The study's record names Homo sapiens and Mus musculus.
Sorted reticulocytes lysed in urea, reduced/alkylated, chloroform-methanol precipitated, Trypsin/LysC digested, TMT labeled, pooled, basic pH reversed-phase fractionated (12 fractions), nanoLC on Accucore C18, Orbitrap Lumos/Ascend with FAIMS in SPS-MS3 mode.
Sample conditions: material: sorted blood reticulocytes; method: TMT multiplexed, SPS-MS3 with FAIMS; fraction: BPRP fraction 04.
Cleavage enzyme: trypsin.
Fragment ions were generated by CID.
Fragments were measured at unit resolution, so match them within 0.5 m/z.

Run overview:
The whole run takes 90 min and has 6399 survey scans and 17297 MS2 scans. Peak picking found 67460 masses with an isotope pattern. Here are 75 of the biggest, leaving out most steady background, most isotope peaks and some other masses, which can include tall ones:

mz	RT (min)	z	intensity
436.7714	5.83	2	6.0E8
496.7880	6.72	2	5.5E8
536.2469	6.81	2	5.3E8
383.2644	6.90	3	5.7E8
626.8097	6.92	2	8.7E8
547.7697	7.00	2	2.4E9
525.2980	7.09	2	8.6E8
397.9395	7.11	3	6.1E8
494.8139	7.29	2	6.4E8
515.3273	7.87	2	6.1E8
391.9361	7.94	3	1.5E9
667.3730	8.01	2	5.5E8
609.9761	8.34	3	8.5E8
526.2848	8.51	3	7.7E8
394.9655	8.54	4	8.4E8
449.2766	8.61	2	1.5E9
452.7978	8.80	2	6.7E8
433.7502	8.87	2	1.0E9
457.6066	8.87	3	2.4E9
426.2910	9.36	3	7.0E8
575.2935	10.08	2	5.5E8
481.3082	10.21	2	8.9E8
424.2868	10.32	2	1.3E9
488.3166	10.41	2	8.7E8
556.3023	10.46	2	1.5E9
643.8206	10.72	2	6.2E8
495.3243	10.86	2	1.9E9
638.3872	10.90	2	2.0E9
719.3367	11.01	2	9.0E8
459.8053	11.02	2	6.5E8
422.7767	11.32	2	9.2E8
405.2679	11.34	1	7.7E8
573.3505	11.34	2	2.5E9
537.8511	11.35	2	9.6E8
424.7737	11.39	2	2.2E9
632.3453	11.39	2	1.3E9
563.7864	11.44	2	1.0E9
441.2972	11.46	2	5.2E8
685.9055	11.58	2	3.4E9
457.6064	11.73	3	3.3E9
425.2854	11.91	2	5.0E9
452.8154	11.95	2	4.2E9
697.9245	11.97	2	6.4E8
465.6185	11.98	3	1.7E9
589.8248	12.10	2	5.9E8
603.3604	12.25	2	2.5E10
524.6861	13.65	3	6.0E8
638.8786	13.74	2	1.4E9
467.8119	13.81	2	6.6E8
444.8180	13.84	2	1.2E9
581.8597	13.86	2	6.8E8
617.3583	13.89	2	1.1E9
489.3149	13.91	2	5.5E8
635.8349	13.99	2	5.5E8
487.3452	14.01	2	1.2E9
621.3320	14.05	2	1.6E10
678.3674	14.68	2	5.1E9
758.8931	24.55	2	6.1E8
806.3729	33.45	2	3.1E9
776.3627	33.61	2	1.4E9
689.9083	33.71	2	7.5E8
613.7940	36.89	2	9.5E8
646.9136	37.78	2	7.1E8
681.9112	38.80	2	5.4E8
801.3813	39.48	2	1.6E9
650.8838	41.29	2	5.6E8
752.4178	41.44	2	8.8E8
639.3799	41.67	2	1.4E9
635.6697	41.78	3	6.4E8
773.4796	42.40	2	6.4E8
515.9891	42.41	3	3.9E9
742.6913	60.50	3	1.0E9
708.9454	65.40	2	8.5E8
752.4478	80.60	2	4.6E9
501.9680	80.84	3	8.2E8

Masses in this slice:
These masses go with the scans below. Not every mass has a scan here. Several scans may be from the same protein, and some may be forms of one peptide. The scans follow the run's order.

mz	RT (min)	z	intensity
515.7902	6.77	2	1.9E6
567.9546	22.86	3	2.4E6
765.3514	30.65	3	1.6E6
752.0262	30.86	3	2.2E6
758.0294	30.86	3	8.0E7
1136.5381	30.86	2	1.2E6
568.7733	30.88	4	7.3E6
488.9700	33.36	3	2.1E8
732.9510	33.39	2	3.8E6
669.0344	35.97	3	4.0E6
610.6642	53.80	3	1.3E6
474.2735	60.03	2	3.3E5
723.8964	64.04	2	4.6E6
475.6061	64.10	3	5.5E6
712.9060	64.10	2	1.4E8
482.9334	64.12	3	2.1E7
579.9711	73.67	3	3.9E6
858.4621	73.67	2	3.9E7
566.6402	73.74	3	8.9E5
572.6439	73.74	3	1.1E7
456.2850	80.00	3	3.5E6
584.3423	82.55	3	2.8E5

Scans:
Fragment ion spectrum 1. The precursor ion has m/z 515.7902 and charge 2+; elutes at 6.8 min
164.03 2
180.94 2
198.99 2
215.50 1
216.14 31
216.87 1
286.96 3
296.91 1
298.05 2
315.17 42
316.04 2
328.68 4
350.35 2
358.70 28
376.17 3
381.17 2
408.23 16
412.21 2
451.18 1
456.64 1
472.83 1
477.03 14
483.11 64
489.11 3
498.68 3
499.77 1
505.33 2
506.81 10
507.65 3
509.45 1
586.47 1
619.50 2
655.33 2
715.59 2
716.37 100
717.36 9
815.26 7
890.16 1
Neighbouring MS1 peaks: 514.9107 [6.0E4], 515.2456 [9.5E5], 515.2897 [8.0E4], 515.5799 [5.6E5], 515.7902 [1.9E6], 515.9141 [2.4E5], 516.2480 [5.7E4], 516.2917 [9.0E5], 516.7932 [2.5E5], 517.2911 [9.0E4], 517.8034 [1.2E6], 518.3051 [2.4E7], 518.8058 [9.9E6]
Peak identities: 716.37 -> y4, 315.17 -> b3, 216.14 -> b2, 358.70 -> y4 2+, 408.23 -> y5 2+, 506.81 -> prec-H2O 2+, 717.36 -> y4 M+1, 376.17 -> y1, 298.05 -> b3-NH3, 619.50 -> y3, 655.33 -> b6, 412.21 -> b4, 505.33 -> y2
First choice: SQVPNEK(tmt)
Assignment confidence: 0.99
Source protein: ADP-ribose pyrophosphatase, mitochondrial (Nudt9, Q8BVU5)

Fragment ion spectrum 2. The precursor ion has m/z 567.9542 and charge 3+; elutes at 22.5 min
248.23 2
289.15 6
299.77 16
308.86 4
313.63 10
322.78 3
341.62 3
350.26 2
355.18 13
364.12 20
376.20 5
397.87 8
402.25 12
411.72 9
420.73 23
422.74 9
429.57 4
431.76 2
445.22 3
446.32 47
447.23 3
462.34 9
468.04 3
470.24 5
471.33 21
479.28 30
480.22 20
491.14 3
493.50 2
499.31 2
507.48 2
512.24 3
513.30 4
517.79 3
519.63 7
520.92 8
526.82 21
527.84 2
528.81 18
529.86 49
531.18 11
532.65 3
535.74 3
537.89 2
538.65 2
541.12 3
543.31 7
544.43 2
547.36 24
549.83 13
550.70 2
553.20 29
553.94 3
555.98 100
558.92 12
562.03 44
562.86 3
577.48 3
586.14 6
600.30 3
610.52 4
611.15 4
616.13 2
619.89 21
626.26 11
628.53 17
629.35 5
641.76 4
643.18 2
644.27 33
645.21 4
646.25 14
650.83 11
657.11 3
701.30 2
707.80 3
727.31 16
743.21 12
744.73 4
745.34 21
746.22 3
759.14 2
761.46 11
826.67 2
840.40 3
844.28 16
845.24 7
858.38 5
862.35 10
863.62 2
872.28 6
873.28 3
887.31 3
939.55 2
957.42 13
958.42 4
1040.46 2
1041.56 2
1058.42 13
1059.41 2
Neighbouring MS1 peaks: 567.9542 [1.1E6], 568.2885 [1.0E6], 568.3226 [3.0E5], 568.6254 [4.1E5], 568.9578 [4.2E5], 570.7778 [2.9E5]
Peak identities: 529.86 -> y9 2+, 446.32 -> b2, 562.03 -> prec-H2O 3+, 644.27 -> b4, 479.28 -> y8 2+, 420.73 -> b6-H2O 2+, 745.34 -> b5, 471.33 -> b7 2+, 619.89 -> y11-H2O 2+, 528.81 -> b8 2+, 844.28 -> y7, 727.31 -> b5-H2O, 646.25 -> y5, 957.42 -> y8, 1058.42 -> y9, 402.25 -> y3, 531.18 -> y4, 626.26 -> b4-H2O, 650.83 -> b10 2+, 422.74 -> y7 2+, 462.34 -> b7-H2O 2+, 543.31 -> b3, 845.24 -> y7 M+1, 289.15 -> y2, 858.38 -> b6, 958.42 -> y8 M+1, 645.21 -> b4 M+1, 746.22 -> b5 M+1, 447.23 -> b2 M+1, 1059.41 -> y9 M+1, 544.43 -> b3 M+1
First choice: (tmt)-TDPTTLT(-h2o)DDEINR
Assignment confidence: 0.60
Not ruled out: (tmt)-TDPTT(-h2o)LTDDEINR (prob. 0.15); (tmt)-TDPTTLTD(-h2o)DEINR (prob. 0.10); none of these (prob. 0.15)
Source protein: C-1-tetrahydrofolate synthase, cytoplasmic (Mthfd1, Q922D8), if the peptide is right

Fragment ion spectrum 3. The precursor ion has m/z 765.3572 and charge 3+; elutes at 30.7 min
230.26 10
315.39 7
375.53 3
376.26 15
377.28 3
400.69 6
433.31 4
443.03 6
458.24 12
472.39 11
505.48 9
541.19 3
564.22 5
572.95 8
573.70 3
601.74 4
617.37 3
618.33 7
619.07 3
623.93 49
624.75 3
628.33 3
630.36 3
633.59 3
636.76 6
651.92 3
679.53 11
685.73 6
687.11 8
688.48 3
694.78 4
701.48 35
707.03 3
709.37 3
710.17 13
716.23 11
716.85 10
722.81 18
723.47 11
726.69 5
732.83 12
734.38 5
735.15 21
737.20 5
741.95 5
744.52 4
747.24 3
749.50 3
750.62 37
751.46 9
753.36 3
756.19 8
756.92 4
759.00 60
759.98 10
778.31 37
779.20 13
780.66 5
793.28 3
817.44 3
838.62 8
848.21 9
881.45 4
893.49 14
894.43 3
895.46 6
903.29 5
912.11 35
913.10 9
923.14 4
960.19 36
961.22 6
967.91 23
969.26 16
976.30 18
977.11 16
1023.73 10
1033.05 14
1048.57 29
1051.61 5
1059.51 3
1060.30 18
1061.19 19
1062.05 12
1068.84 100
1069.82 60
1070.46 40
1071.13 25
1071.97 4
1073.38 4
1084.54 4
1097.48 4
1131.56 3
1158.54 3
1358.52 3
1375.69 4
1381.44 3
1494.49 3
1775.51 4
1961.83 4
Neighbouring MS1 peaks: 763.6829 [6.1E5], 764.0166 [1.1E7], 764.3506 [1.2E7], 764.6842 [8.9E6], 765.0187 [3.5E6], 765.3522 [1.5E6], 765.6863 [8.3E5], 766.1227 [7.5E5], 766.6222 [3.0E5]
Peak identities: none
First choice: unassigned

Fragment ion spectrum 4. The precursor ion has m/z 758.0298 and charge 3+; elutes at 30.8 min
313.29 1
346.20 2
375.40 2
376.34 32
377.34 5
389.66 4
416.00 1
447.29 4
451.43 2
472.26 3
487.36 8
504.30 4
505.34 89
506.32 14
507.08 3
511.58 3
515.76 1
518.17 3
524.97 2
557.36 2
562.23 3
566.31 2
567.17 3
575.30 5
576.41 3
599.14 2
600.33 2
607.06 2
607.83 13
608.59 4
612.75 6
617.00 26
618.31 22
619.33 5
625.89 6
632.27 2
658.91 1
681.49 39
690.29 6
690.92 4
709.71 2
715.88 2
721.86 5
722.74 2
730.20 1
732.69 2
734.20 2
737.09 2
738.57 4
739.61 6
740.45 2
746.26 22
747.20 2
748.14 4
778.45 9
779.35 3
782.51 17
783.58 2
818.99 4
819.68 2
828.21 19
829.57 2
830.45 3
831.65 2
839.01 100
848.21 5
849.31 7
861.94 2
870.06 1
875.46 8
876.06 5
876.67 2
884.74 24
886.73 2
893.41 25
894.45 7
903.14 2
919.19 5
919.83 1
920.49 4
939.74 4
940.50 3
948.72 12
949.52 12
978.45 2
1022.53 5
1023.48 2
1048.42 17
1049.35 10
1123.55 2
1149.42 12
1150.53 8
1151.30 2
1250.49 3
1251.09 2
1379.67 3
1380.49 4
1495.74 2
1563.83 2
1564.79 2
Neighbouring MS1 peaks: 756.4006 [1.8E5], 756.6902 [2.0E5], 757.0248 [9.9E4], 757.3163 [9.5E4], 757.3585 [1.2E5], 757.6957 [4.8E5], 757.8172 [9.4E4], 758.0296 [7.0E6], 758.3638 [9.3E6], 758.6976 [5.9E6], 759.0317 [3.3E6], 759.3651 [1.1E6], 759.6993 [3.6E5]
Peak identities: 505.34 -> y2, 681.49 -> b10-H2O 2+, 376.34 -> y1, 617.00 -> b9-H2O 2+, 893.41 -> y5, 884.74 -> b13 2+, 618.31 -> y3, 828.21 -> b12 2+, 1048.42 -> b7, 506.32 -> y2 M+1, 948.72 -> b14 2+, 1149.42 -> b8, 1049.35 -> b7 M+1, 778.45 -> y4, 487.36 -> y2-H2O, 875.46 -> y5-H2O or b13-H2O 2+, 1150.53 -> b8 M+1, 894.45 -> y5 M+1, 690.29 -> b10 2+, 612.75 -> y8 2+, 625.89 -> b9 2+, 377.34 -> y1 M+1, 619.33 -> y3 M+1, 575.30 -> b8 2+, 848.21 -> b5, 1022.53 -> y6, 389.66 -> y4 2+, 447.29 -> y5 2+, 779.35 -> y4 M+1, 1379.67 -> b10, 562.23 -> y7 2+, 472.26 -> b2, 1250.49 -> b9, 600.33 -> y3-H2O, 1023.48 -> y6 M+1, 1123.55 -> y7
First choice: (tmt)-IEC(cam)ESAETTEDC(cam)IEK(tmt)
Assignment confidence: 0.99
Source protein: Serotransferrin (Tf, Q921I1)

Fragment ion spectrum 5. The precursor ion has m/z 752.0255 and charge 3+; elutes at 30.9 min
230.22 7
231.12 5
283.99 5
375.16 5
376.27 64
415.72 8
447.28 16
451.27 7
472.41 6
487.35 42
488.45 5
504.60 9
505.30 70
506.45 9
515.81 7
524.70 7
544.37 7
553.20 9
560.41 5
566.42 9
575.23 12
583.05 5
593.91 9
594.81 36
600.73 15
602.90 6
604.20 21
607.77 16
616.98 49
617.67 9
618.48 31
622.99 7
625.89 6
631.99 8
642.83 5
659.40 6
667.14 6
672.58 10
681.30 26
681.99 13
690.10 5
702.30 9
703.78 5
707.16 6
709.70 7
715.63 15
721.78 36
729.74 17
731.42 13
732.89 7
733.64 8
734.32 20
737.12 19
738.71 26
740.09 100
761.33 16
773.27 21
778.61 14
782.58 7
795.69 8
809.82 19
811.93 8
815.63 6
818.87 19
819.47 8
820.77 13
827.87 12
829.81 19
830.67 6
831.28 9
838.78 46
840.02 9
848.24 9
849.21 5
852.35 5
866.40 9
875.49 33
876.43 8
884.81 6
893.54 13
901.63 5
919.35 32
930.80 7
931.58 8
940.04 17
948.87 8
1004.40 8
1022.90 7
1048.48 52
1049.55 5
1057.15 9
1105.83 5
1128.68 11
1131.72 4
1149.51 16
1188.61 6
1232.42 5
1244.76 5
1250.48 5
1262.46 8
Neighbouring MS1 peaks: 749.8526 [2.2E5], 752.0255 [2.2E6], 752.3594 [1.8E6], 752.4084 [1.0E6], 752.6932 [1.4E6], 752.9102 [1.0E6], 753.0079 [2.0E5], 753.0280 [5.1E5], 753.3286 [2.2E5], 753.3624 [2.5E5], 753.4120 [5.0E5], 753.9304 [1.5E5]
Peak identities: 505.30 -> y2, 376.27 -> y1, 1048.48 -> b7, 616.98 -> b9 2+, 594.81 -> y8-H2O 2+, 875.49 -> b13 2+, 919.35 -> b6, 618.48 -> y3, 681.30 -> b10 2+, 809.82 -> b12-H2O 2+, 818.87 -> b12 2+, 940.04 -> b14 2+, 1149.51 -> b8, 607.77 -> b9-H2O 2+, 761.33 -> b4, 447.28 -> y5 2+, 893.54 -> y5, 575.23 -> b8 2+, 566.42 -> b8-H2O 2+, 553.20 -> y7 2+, 866.40 -> b13-H2O 2+, 506.45 -> y2 M+1, 811.93 -> y12 2+, 515.81 -> b7-H2O 2+, 524.70 -> b7 2+, 1188.61 -> y8-H2O, 472.41 -> b2, 1049.55 -> b7 M+1, 703.78 -> y10 2+, 1232.42 -> b9
First choice: (tmt)-IEC(cam)ESAETT(-h2o)EDC(cam)IEK(tmt)
Assignment confidence: 0.45
Not ruled out: (tmt)-IEC(cam)ESAETTE(-h2o)DC(cam)IEK(tmt) (prob. 0.45)
Source protein: Serotransferrin (Tf, Q921I1)

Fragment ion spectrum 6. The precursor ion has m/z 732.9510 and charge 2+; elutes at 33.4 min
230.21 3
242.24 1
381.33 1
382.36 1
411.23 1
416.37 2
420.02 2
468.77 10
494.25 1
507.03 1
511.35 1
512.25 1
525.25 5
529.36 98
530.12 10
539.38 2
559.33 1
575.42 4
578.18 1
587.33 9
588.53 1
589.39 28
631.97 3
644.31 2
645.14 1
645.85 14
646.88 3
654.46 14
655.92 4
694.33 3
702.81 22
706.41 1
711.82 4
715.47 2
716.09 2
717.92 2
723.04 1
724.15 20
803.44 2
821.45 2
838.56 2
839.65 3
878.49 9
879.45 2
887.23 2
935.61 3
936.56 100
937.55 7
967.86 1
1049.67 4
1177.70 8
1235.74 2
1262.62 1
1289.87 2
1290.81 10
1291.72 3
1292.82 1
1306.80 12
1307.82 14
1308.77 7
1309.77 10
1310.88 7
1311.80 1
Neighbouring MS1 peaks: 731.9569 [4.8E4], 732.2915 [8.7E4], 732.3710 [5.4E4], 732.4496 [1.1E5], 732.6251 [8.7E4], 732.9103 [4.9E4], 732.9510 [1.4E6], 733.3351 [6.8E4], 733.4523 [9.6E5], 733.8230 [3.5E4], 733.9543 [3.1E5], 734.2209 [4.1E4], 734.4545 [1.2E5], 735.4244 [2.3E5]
Peak identities: 936.56 -> b4, 529.36 -> y4, 589.39 -> b6 2+, 724.15 -> prec-H2O 2+, 645.85 -> b7 2+, 468.77 -> b4 2+, 1290.81 -> b7, 878.49 -> y7, 587.33 -> b1, 1177.70 -> b6, 937.55 -> b4 M+1, 525.25 -> b5 2+, 1049.67 -> b5, 1291.72 -> b7 M+1, 879.45 -> y7 M+1, 588.53 -> b1 M+1
First choice: (tmt)-K(tmt)FSDIQIR
Assignment confidence: 0.99
Source protein: C-1-tetrahydrofolate synthase, cytoplasmic (Mthfd1, Q922D8)

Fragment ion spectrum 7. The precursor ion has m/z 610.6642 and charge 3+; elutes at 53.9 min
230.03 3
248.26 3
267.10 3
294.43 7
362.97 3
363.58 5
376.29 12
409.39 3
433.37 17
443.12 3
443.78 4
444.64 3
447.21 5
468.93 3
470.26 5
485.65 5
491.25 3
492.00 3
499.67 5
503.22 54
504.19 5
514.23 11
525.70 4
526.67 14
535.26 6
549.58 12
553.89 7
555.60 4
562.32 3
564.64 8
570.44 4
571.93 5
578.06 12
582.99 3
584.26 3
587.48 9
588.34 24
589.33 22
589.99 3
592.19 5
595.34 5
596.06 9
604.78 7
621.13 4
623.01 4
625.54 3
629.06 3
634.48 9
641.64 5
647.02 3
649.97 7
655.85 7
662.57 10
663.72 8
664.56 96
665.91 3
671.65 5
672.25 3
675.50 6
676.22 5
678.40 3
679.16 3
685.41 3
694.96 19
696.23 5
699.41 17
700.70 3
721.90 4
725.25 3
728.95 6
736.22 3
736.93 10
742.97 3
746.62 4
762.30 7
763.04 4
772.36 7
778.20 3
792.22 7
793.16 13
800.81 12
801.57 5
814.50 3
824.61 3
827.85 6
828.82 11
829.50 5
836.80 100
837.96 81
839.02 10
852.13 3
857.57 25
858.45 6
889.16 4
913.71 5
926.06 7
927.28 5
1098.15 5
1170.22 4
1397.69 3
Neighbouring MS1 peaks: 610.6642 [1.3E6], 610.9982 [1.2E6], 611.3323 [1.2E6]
Peak identities: 664.56 -> y9 2+, 503.22 -> b3 or b7 2+, 699.41 -> b10 2+, 433.37 -> y2, 526.67 -> y7 2+, 376.29 -> y1, 772.36 -> y11 2+, 470.26 -> y6 2+, 721.90 -> y10 2+, 584.26 -> y3, 1397.69 -> b10
First choice: (tmt)-GTDFQLNQLEGK(tmt) with a sodium ion in place of a proton (+21.982 Da); the site is not settled
Assignment confidence: 0.90
Source protein: Serotransferrin (Tf, Q921I1)

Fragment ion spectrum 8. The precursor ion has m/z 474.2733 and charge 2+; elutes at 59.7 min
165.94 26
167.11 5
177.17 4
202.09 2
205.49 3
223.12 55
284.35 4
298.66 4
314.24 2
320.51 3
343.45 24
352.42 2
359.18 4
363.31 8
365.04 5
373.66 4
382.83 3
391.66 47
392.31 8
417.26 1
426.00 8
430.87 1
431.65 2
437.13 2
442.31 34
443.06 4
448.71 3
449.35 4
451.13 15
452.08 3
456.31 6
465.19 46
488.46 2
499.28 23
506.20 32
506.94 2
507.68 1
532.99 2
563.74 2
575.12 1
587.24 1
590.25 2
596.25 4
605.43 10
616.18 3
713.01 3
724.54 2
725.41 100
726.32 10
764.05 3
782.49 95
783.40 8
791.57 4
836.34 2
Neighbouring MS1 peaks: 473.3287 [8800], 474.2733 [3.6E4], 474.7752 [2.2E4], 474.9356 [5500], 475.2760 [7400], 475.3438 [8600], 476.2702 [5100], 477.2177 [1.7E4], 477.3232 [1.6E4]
Peak identities: 725.41 -> b5, 782.49 -> b6, 223.12 -> y2, 465.19 -> prec-H2O 2+, 442.31 -> b2, 506.20 -> y5, 165.94 -> y1, 343.45 -> b1, 499.28 -> b3, 605.43 -> y6, 726.32 -> b5 M+1, 783.40 -> b6 M+1, 596.25 -> b4, 449.35 -> y4
First choice: (tmt)-LVGPEGF
Assignment confidence: 0.99
Source protein: C-1-tetrahydrofolate synthase, cytoplasmic (Mthfd1, Q922D8)

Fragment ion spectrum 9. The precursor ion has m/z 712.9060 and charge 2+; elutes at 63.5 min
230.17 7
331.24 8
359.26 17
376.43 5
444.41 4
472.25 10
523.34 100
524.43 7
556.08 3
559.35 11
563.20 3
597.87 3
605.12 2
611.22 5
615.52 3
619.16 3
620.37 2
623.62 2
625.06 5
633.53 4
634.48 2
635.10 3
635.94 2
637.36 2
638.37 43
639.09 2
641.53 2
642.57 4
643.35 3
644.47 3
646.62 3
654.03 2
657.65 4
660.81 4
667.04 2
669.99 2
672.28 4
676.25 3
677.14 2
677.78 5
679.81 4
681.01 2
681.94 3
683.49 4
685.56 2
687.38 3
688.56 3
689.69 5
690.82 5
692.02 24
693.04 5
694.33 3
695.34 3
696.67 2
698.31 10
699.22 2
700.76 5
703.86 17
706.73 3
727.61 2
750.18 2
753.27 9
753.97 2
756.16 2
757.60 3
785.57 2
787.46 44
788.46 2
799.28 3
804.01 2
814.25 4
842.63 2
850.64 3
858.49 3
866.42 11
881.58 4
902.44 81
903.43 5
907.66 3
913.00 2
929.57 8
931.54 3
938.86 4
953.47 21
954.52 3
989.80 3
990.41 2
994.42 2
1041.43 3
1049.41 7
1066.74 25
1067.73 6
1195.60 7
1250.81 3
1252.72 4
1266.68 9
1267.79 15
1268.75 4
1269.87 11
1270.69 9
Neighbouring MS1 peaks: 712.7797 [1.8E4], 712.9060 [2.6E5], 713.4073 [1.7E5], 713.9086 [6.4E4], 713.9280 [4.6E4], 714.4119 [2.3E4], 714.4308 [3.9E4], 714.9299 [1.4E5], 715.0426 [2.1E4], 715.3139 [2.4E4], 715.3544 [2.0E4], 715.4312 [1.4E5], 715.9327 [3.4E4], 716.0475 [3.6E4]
Peak identities: 523.34 -> y2, 902.44 -> b6, 787.46 -> b5, 638.37 -> y3, 1066.74 -> y7, 953.47 -> y6, 703.86 -> prec-H2O 2+, 359.26 -> b1 or y1-NH3, 559.35 -> b3, 866.42 -> y5, 472.25 -> b2, 753.27 -> y4, 331.24 -> a1, 524.43 -> y2 M+1, 1067.73 -> y7 M+1, 903.43 -> b6 M+1, 954.52 -> y6 M+1, 788.46 -> b5 M+1
First choice: (tmt)-ELSLDDFK(tmt)
Assignment confidence: 0.99
Source protein: Thioredoxin-dependent peroxide reductase, mitochondrial (Prdx3, P20108)

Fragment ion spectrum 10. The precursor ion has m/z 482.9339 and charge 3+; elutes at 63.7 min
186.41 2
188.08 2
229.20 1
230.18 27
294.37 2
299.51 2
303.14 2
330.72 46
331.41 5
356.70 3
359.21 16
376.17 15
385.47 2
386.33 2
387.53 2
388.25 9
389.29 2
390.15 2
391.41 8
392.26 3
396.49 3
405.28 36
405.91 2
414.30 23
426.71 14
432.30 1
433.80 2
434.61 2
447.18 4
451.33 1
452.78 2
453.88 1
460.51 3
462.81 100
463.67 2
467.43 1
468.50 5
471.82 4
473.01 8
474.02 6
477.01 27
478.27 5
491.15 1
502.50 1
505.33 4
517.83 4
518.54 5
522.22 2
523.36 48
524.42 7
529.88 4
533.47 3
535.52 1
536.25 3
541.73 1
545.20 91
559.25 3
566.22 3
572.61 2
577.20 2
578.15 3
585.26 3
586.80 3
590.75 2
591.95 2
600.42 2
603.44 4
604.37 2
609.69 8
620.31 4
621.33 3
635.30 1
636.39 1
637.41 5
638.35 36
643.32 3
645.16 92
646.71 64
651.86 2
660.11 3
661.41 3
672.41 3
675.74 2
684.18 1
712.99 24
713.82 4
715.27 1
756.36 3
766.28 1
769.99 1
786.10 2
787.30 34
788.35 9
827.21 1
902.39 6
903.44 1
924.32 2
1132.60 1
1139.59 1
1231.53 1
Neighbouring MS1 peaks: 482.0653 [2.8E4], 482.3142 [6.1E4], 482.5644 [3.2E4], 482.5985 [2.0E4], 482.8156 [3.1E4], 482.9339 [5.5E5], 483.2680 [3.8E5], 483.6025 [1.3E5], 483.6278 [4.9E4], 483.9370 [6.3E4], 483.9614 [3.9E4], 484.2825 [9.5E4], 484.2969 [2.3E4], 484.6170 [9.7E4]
Against scan 9, the neutral mass is about 21.98 Da heavier. Shared peaks include that scan's b3, b5 and y2.
Peak identities: 462.81 -> b6 2+, 545.20 -> y7 2+, 523.36 -> y2, 330.72 -> y3 2+, 787.30 -> b5, 477.01 -> prec-H2O 3+, 359.21 -> b1, 376.17 -> y1, 388.25 -> y4 2+, 788.35 -> b5 M+1, 524.42 -> y2 M+1, 505.33 -> y2-H2O, 559.25 -> b3, 672.41 -> b4, 643.32 -> y3-NH3
First choice: (tmt)-ELSLDDFK(tmt) + a sodium ion in place of a proton (+21.982 Da) (site open)
Assignment confidence: 0.90
Source protein: Thioredoxin-dependent peroxide reductase, mitochondrial (Prdx3, P20108)

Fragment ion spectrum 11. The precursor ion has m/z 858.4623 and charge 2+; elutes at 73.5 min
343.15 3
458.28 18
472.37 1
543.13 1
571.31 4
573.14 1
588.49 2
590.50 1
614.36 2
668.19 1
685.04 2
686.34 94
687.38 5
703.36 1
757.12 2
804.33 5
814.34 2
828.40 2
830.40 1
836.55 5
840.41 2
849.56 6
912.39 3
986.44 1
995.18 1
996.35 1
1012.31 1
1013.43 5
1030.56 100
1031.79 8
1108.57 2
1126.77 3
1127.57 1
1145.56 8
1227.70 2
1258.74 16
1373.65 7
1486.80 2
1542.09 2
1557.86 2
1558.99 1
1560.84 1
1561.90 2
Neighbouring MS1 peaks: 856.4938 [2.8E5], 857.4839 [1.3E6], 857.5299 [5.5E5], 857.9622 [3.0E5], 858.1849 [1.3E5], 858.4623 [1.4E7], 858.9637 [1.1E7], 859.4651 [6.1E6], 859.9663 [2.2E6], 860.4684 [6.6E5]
Peak identities: 1030.56 -> y8, 686.34 -> b4, 458.28 -> b2, 1258.74 -> y10, 1145.56 -> y9, 1373.65 -> y11, 849.56 -> prec-H2O 2+, 804.33 -> y6, 571.31 -> b3, 1126.77 -> b8, 912.39 -> b6, 343.15 -> b1, 1108.57 -> b8-H2O, 1227.70 -> b9, 703.36 -> y5
First choice: (tmt)-LDIDPETITWQR
Assignment confidence: 0.99
Source protein: C-1-tetrahydrofolate synthase, cytoplasmic (Mthfd1, Q922D8)

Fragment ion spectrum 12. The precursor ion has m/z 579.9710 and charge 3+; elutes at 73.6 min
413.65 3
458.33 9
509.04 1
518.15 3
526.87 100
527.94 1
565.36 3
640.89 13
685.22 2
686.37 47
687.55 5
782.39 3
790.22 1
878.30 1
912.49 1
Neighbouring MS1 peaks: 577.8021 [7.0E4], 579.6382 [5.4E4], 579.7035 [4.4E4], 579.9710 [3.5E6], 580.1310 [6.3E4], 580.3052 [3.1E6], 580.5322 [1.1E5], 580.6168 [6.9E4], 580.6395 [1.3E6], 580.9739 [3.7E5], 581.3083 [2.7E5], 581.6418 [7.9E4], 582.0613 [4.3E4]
Peak identities: none
First choice: no peptide assigned

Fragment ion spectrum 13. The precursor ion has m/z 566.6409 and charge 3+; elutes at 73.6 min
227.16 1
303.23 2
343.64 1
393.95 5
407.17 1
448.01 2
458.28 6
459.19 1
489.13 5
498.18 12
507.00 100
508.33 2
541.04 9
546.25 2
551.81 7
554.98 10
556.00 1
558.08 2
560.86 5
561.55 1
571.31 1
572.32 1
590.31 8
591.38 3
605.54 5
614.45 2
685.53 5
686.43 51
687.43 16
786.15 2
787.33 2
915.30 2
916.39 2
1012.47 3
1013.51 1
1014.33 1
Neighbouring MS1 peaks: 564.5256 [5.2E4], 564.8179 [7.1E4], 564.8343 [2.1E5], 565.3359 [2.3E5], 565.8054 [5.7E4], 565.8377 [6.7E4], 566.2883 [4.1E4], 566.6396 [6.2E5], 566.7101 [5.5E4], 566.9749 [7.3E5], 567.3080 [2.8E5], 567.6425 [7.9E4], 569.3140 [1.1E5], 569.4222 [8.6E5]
Peak identities: 507.00 -> y8 2+, 686.43 -> b4, 687.43 -> b4 M+1, 554.98 -> b8 2+, 590.31 -> y4, 605.54 -> b9 2+, 393.95 -> y6-H2O 2+, 560.86 -> prec-H2O 3+, 1012.47 -> y8, 591.38 -> y4 M+1, 448.01 -> b6 2+, 303.23 -> y2, 1013.51 -> y8 M+1, 571.31 -> b3
First choice: (tmt)-LDIDPE(-h2o)TITWQR
Assignment confidence: 0.40
Not ruled out: (tmt)-LDIDPET(-h2o)ITWQR (prob. 0.35); (tmt)-LDIDPETIT(-h2o)WQR (prob. 0.10); none of these (prob. 0.15)
Source protein: C-1-tetrahydrofolate synthase, cytoplasmic (Mthfd1, Q922D8)

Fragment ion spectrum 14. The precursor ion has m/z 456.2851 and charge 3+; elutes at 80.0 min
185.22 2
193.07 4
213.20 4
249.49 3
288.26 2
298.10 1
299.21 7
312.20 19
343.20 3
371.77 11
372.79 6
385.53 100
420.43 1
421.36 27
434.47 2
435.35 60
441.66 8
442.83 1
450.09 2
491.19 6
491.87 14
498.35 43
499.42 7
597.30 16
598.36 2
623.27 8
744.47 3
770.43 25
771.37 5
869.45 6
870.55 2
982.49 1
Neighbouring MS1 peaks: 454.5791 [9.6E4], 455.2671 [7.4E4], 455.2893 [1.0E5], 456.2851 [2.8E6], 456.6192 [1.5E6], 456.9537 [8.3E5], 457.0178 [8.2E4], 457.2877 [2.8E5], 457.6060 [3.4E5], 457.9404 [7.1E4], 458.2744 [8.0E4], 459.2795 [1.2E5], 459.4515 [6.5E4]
Peak identities: 385.53 -> b6 2+ or y3, 435.35 -> b7 2+, 498.35 -> y4, 770.43 -> b6, 312.20 -> b5 2+, 597.30 -> y5, 623.27 -> b5, 499.42 -> y4 M+1, 299.21 -> y5 2+, 869.45 -> b7, 491.19 -> y9 2+, 771.37 -> b6 M+1, 193.07 -> y3 2+, 744.47 -> y6, 288.26 -> y2, 870.55 -> b7 M+1, 598.36 -> y5 M+1, 982.49 -> b8
First choice: (tmt)-GVPT(-h2o)GFVLPIR
Assignment confidence: 0.85
Not ruled out: none of these (prob. 0.15)
Source protein: C-1-tetrahydrofolate synthase, cytoplasmic (Mthfd1, Q922D8)

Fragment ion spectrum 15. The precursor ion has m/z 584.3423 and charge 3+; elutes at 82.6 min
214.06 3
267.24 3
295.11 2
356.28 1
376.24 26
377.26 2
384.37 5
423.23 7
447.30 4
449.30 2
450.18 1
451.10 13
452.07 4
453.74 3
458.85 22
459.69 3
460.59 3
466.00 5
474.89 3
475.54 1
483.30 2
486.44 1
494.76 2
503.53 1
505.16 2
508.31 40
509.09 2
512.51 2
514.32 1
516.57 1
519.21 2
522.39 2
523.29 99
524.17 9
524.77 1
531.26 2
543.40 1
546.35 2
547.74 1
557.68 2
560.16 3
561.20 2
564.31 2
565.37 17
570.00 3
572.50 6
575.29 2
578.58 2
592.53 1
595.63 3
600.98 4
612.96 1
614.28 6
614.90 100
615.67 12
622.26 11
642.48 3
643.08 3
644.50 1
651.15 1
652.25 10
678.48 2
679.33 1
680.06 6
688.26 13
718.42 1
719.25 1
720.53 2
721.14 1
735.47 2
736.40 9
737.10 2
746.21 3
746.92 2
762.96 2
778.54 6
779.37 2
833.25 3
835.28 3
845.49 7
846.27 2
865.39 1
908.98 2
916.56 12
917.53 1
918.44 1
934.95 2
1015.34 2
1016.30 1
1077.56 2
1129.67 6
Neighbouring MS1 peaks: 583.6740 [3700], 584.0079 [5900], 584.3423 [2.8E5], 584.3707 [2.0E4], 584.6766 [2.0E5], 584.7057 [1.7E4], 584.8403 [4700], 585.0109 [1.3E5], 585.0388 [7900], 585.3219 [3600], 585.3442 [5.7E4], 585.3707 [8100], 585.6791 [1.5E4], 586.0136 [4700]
Peak identities: 614.90 -> b12 2+, 523.29 -> y2, 508.31 -> b10 2+, 376.24 -> y1, 458.85 -> b9 2+, 565.37 -> b11 2+, 688.26 -> b13 2+, 451.10 -> b4, 916.56 -> b9, 622.26 -> y3, 736.40 -> y4, 524.17 -> y2 M+1, 845.49 -> b8, 1129.67 -> b11, 452.07 -> b4 M+1, 746.21 -> b7, 295.11 -> b2, 377.26 -> y1 M+1, 917.53 -> b9 M+1
First choice: M(ox)FGVPVVVAVNVFK(tmt)
Assignment confidence: 0.99
Source protein: C-1-tetrahydrofolate synthase, cytoplasmic (Mthfd1, Q922D8)

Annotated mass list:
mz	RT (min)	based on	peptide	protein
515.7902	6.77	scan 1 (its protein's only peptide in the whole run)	SQVPNEK(tmt)	Nudt9 (rests on one peptide)
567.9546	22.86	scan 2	(tmt)-TDPTTLT(-h2o)DDEINR (uncertain)	Mthfd1, if the peptide is right
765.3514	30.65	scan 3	unlabelled	-
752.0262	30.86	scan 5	(tmt)-IEC(cam)ESAETT(-h2o)EDC(cam)IEK(tmt) (site uncertain)	Tf
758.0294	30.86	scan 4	(tmt)-IEC(cam)ESAETTEDC(cam)IEK(tmt)	Tf
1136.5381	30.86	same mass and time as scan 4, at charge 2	(tmt)-IEC(cam)ESAETTEDC(cam)IEK(tmt)	Tf
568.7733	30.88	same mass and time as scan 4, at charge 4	(tmt)-IEC(cam)ESAETTEDC(cam)IEK(tmt)	Tf
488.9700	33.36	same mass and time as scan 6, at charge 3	(tmt)-K(tmt)FSDIQIR	Mthfd1
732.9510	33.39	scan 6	(tmt)-K(tmt)FSDIQIR	Mthfd1
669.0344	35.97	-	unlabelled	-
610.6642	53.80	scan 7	(tmt)-GTDFQLNQLEGK(tmt) with a sodium ion in place of a proton (+21.982 Da); the site is not settled	Tf
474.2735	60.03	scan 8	(tmt)-LVGPEGF	Mthfd1
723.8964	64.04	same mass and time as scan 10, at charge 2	(tmt)-ELSLDDFK(tmt) and a sodium ion in place of a proton (+21.982 Da), position not fixed by the fragments	Prdx3
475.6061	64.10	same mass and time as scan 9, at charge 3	(tmt)-ELSLDDFK(tmt)	Prdx3
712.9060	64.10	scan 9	(tmt)-ELSLDDFK(tmt)	Prdx3
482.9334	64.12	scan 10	(tmt)-ELSLDDFK(tmt) + a sodium ion in place of a proton (+21.982 Da) (site open)	Prdx3
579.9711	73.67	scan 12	unlabelled	-
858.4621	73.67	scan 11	(tmt)-LDIDPETITWQR	Mthfd1
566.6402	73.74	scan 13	(tmt)-LDIDPE(-h2o)TITWQR (site uncertain)	Mthfd1
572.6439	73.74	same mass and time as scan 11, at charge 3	(tmt)-LDIDPETITWQR	Mthfd1
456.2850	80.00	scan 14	(tmt)-GVPT(-h2o)GFVLPIR	Mthfd1
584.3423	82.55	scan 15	M(ox)FGVPVVVAVNVFK(tmt)	Mthfd1

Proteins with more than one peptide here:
- Scans 4, 5 and 7: 2 peptides of Serotransferrin (Tf, Q921I1). These scans cover residues 123-134 and 384-398 of its 697 residues.
- Scans 6, 8, 11, 13, 14 and 15: 5 peptides of C-1-tetrahydrofolate synthase, cytoplasmic (Mthfd1, Q922D8). These scans cover residues 488-495, 521-532, 658-664, 747-760 and 879-889 of its 935 residues. Scan 2 may belong here too.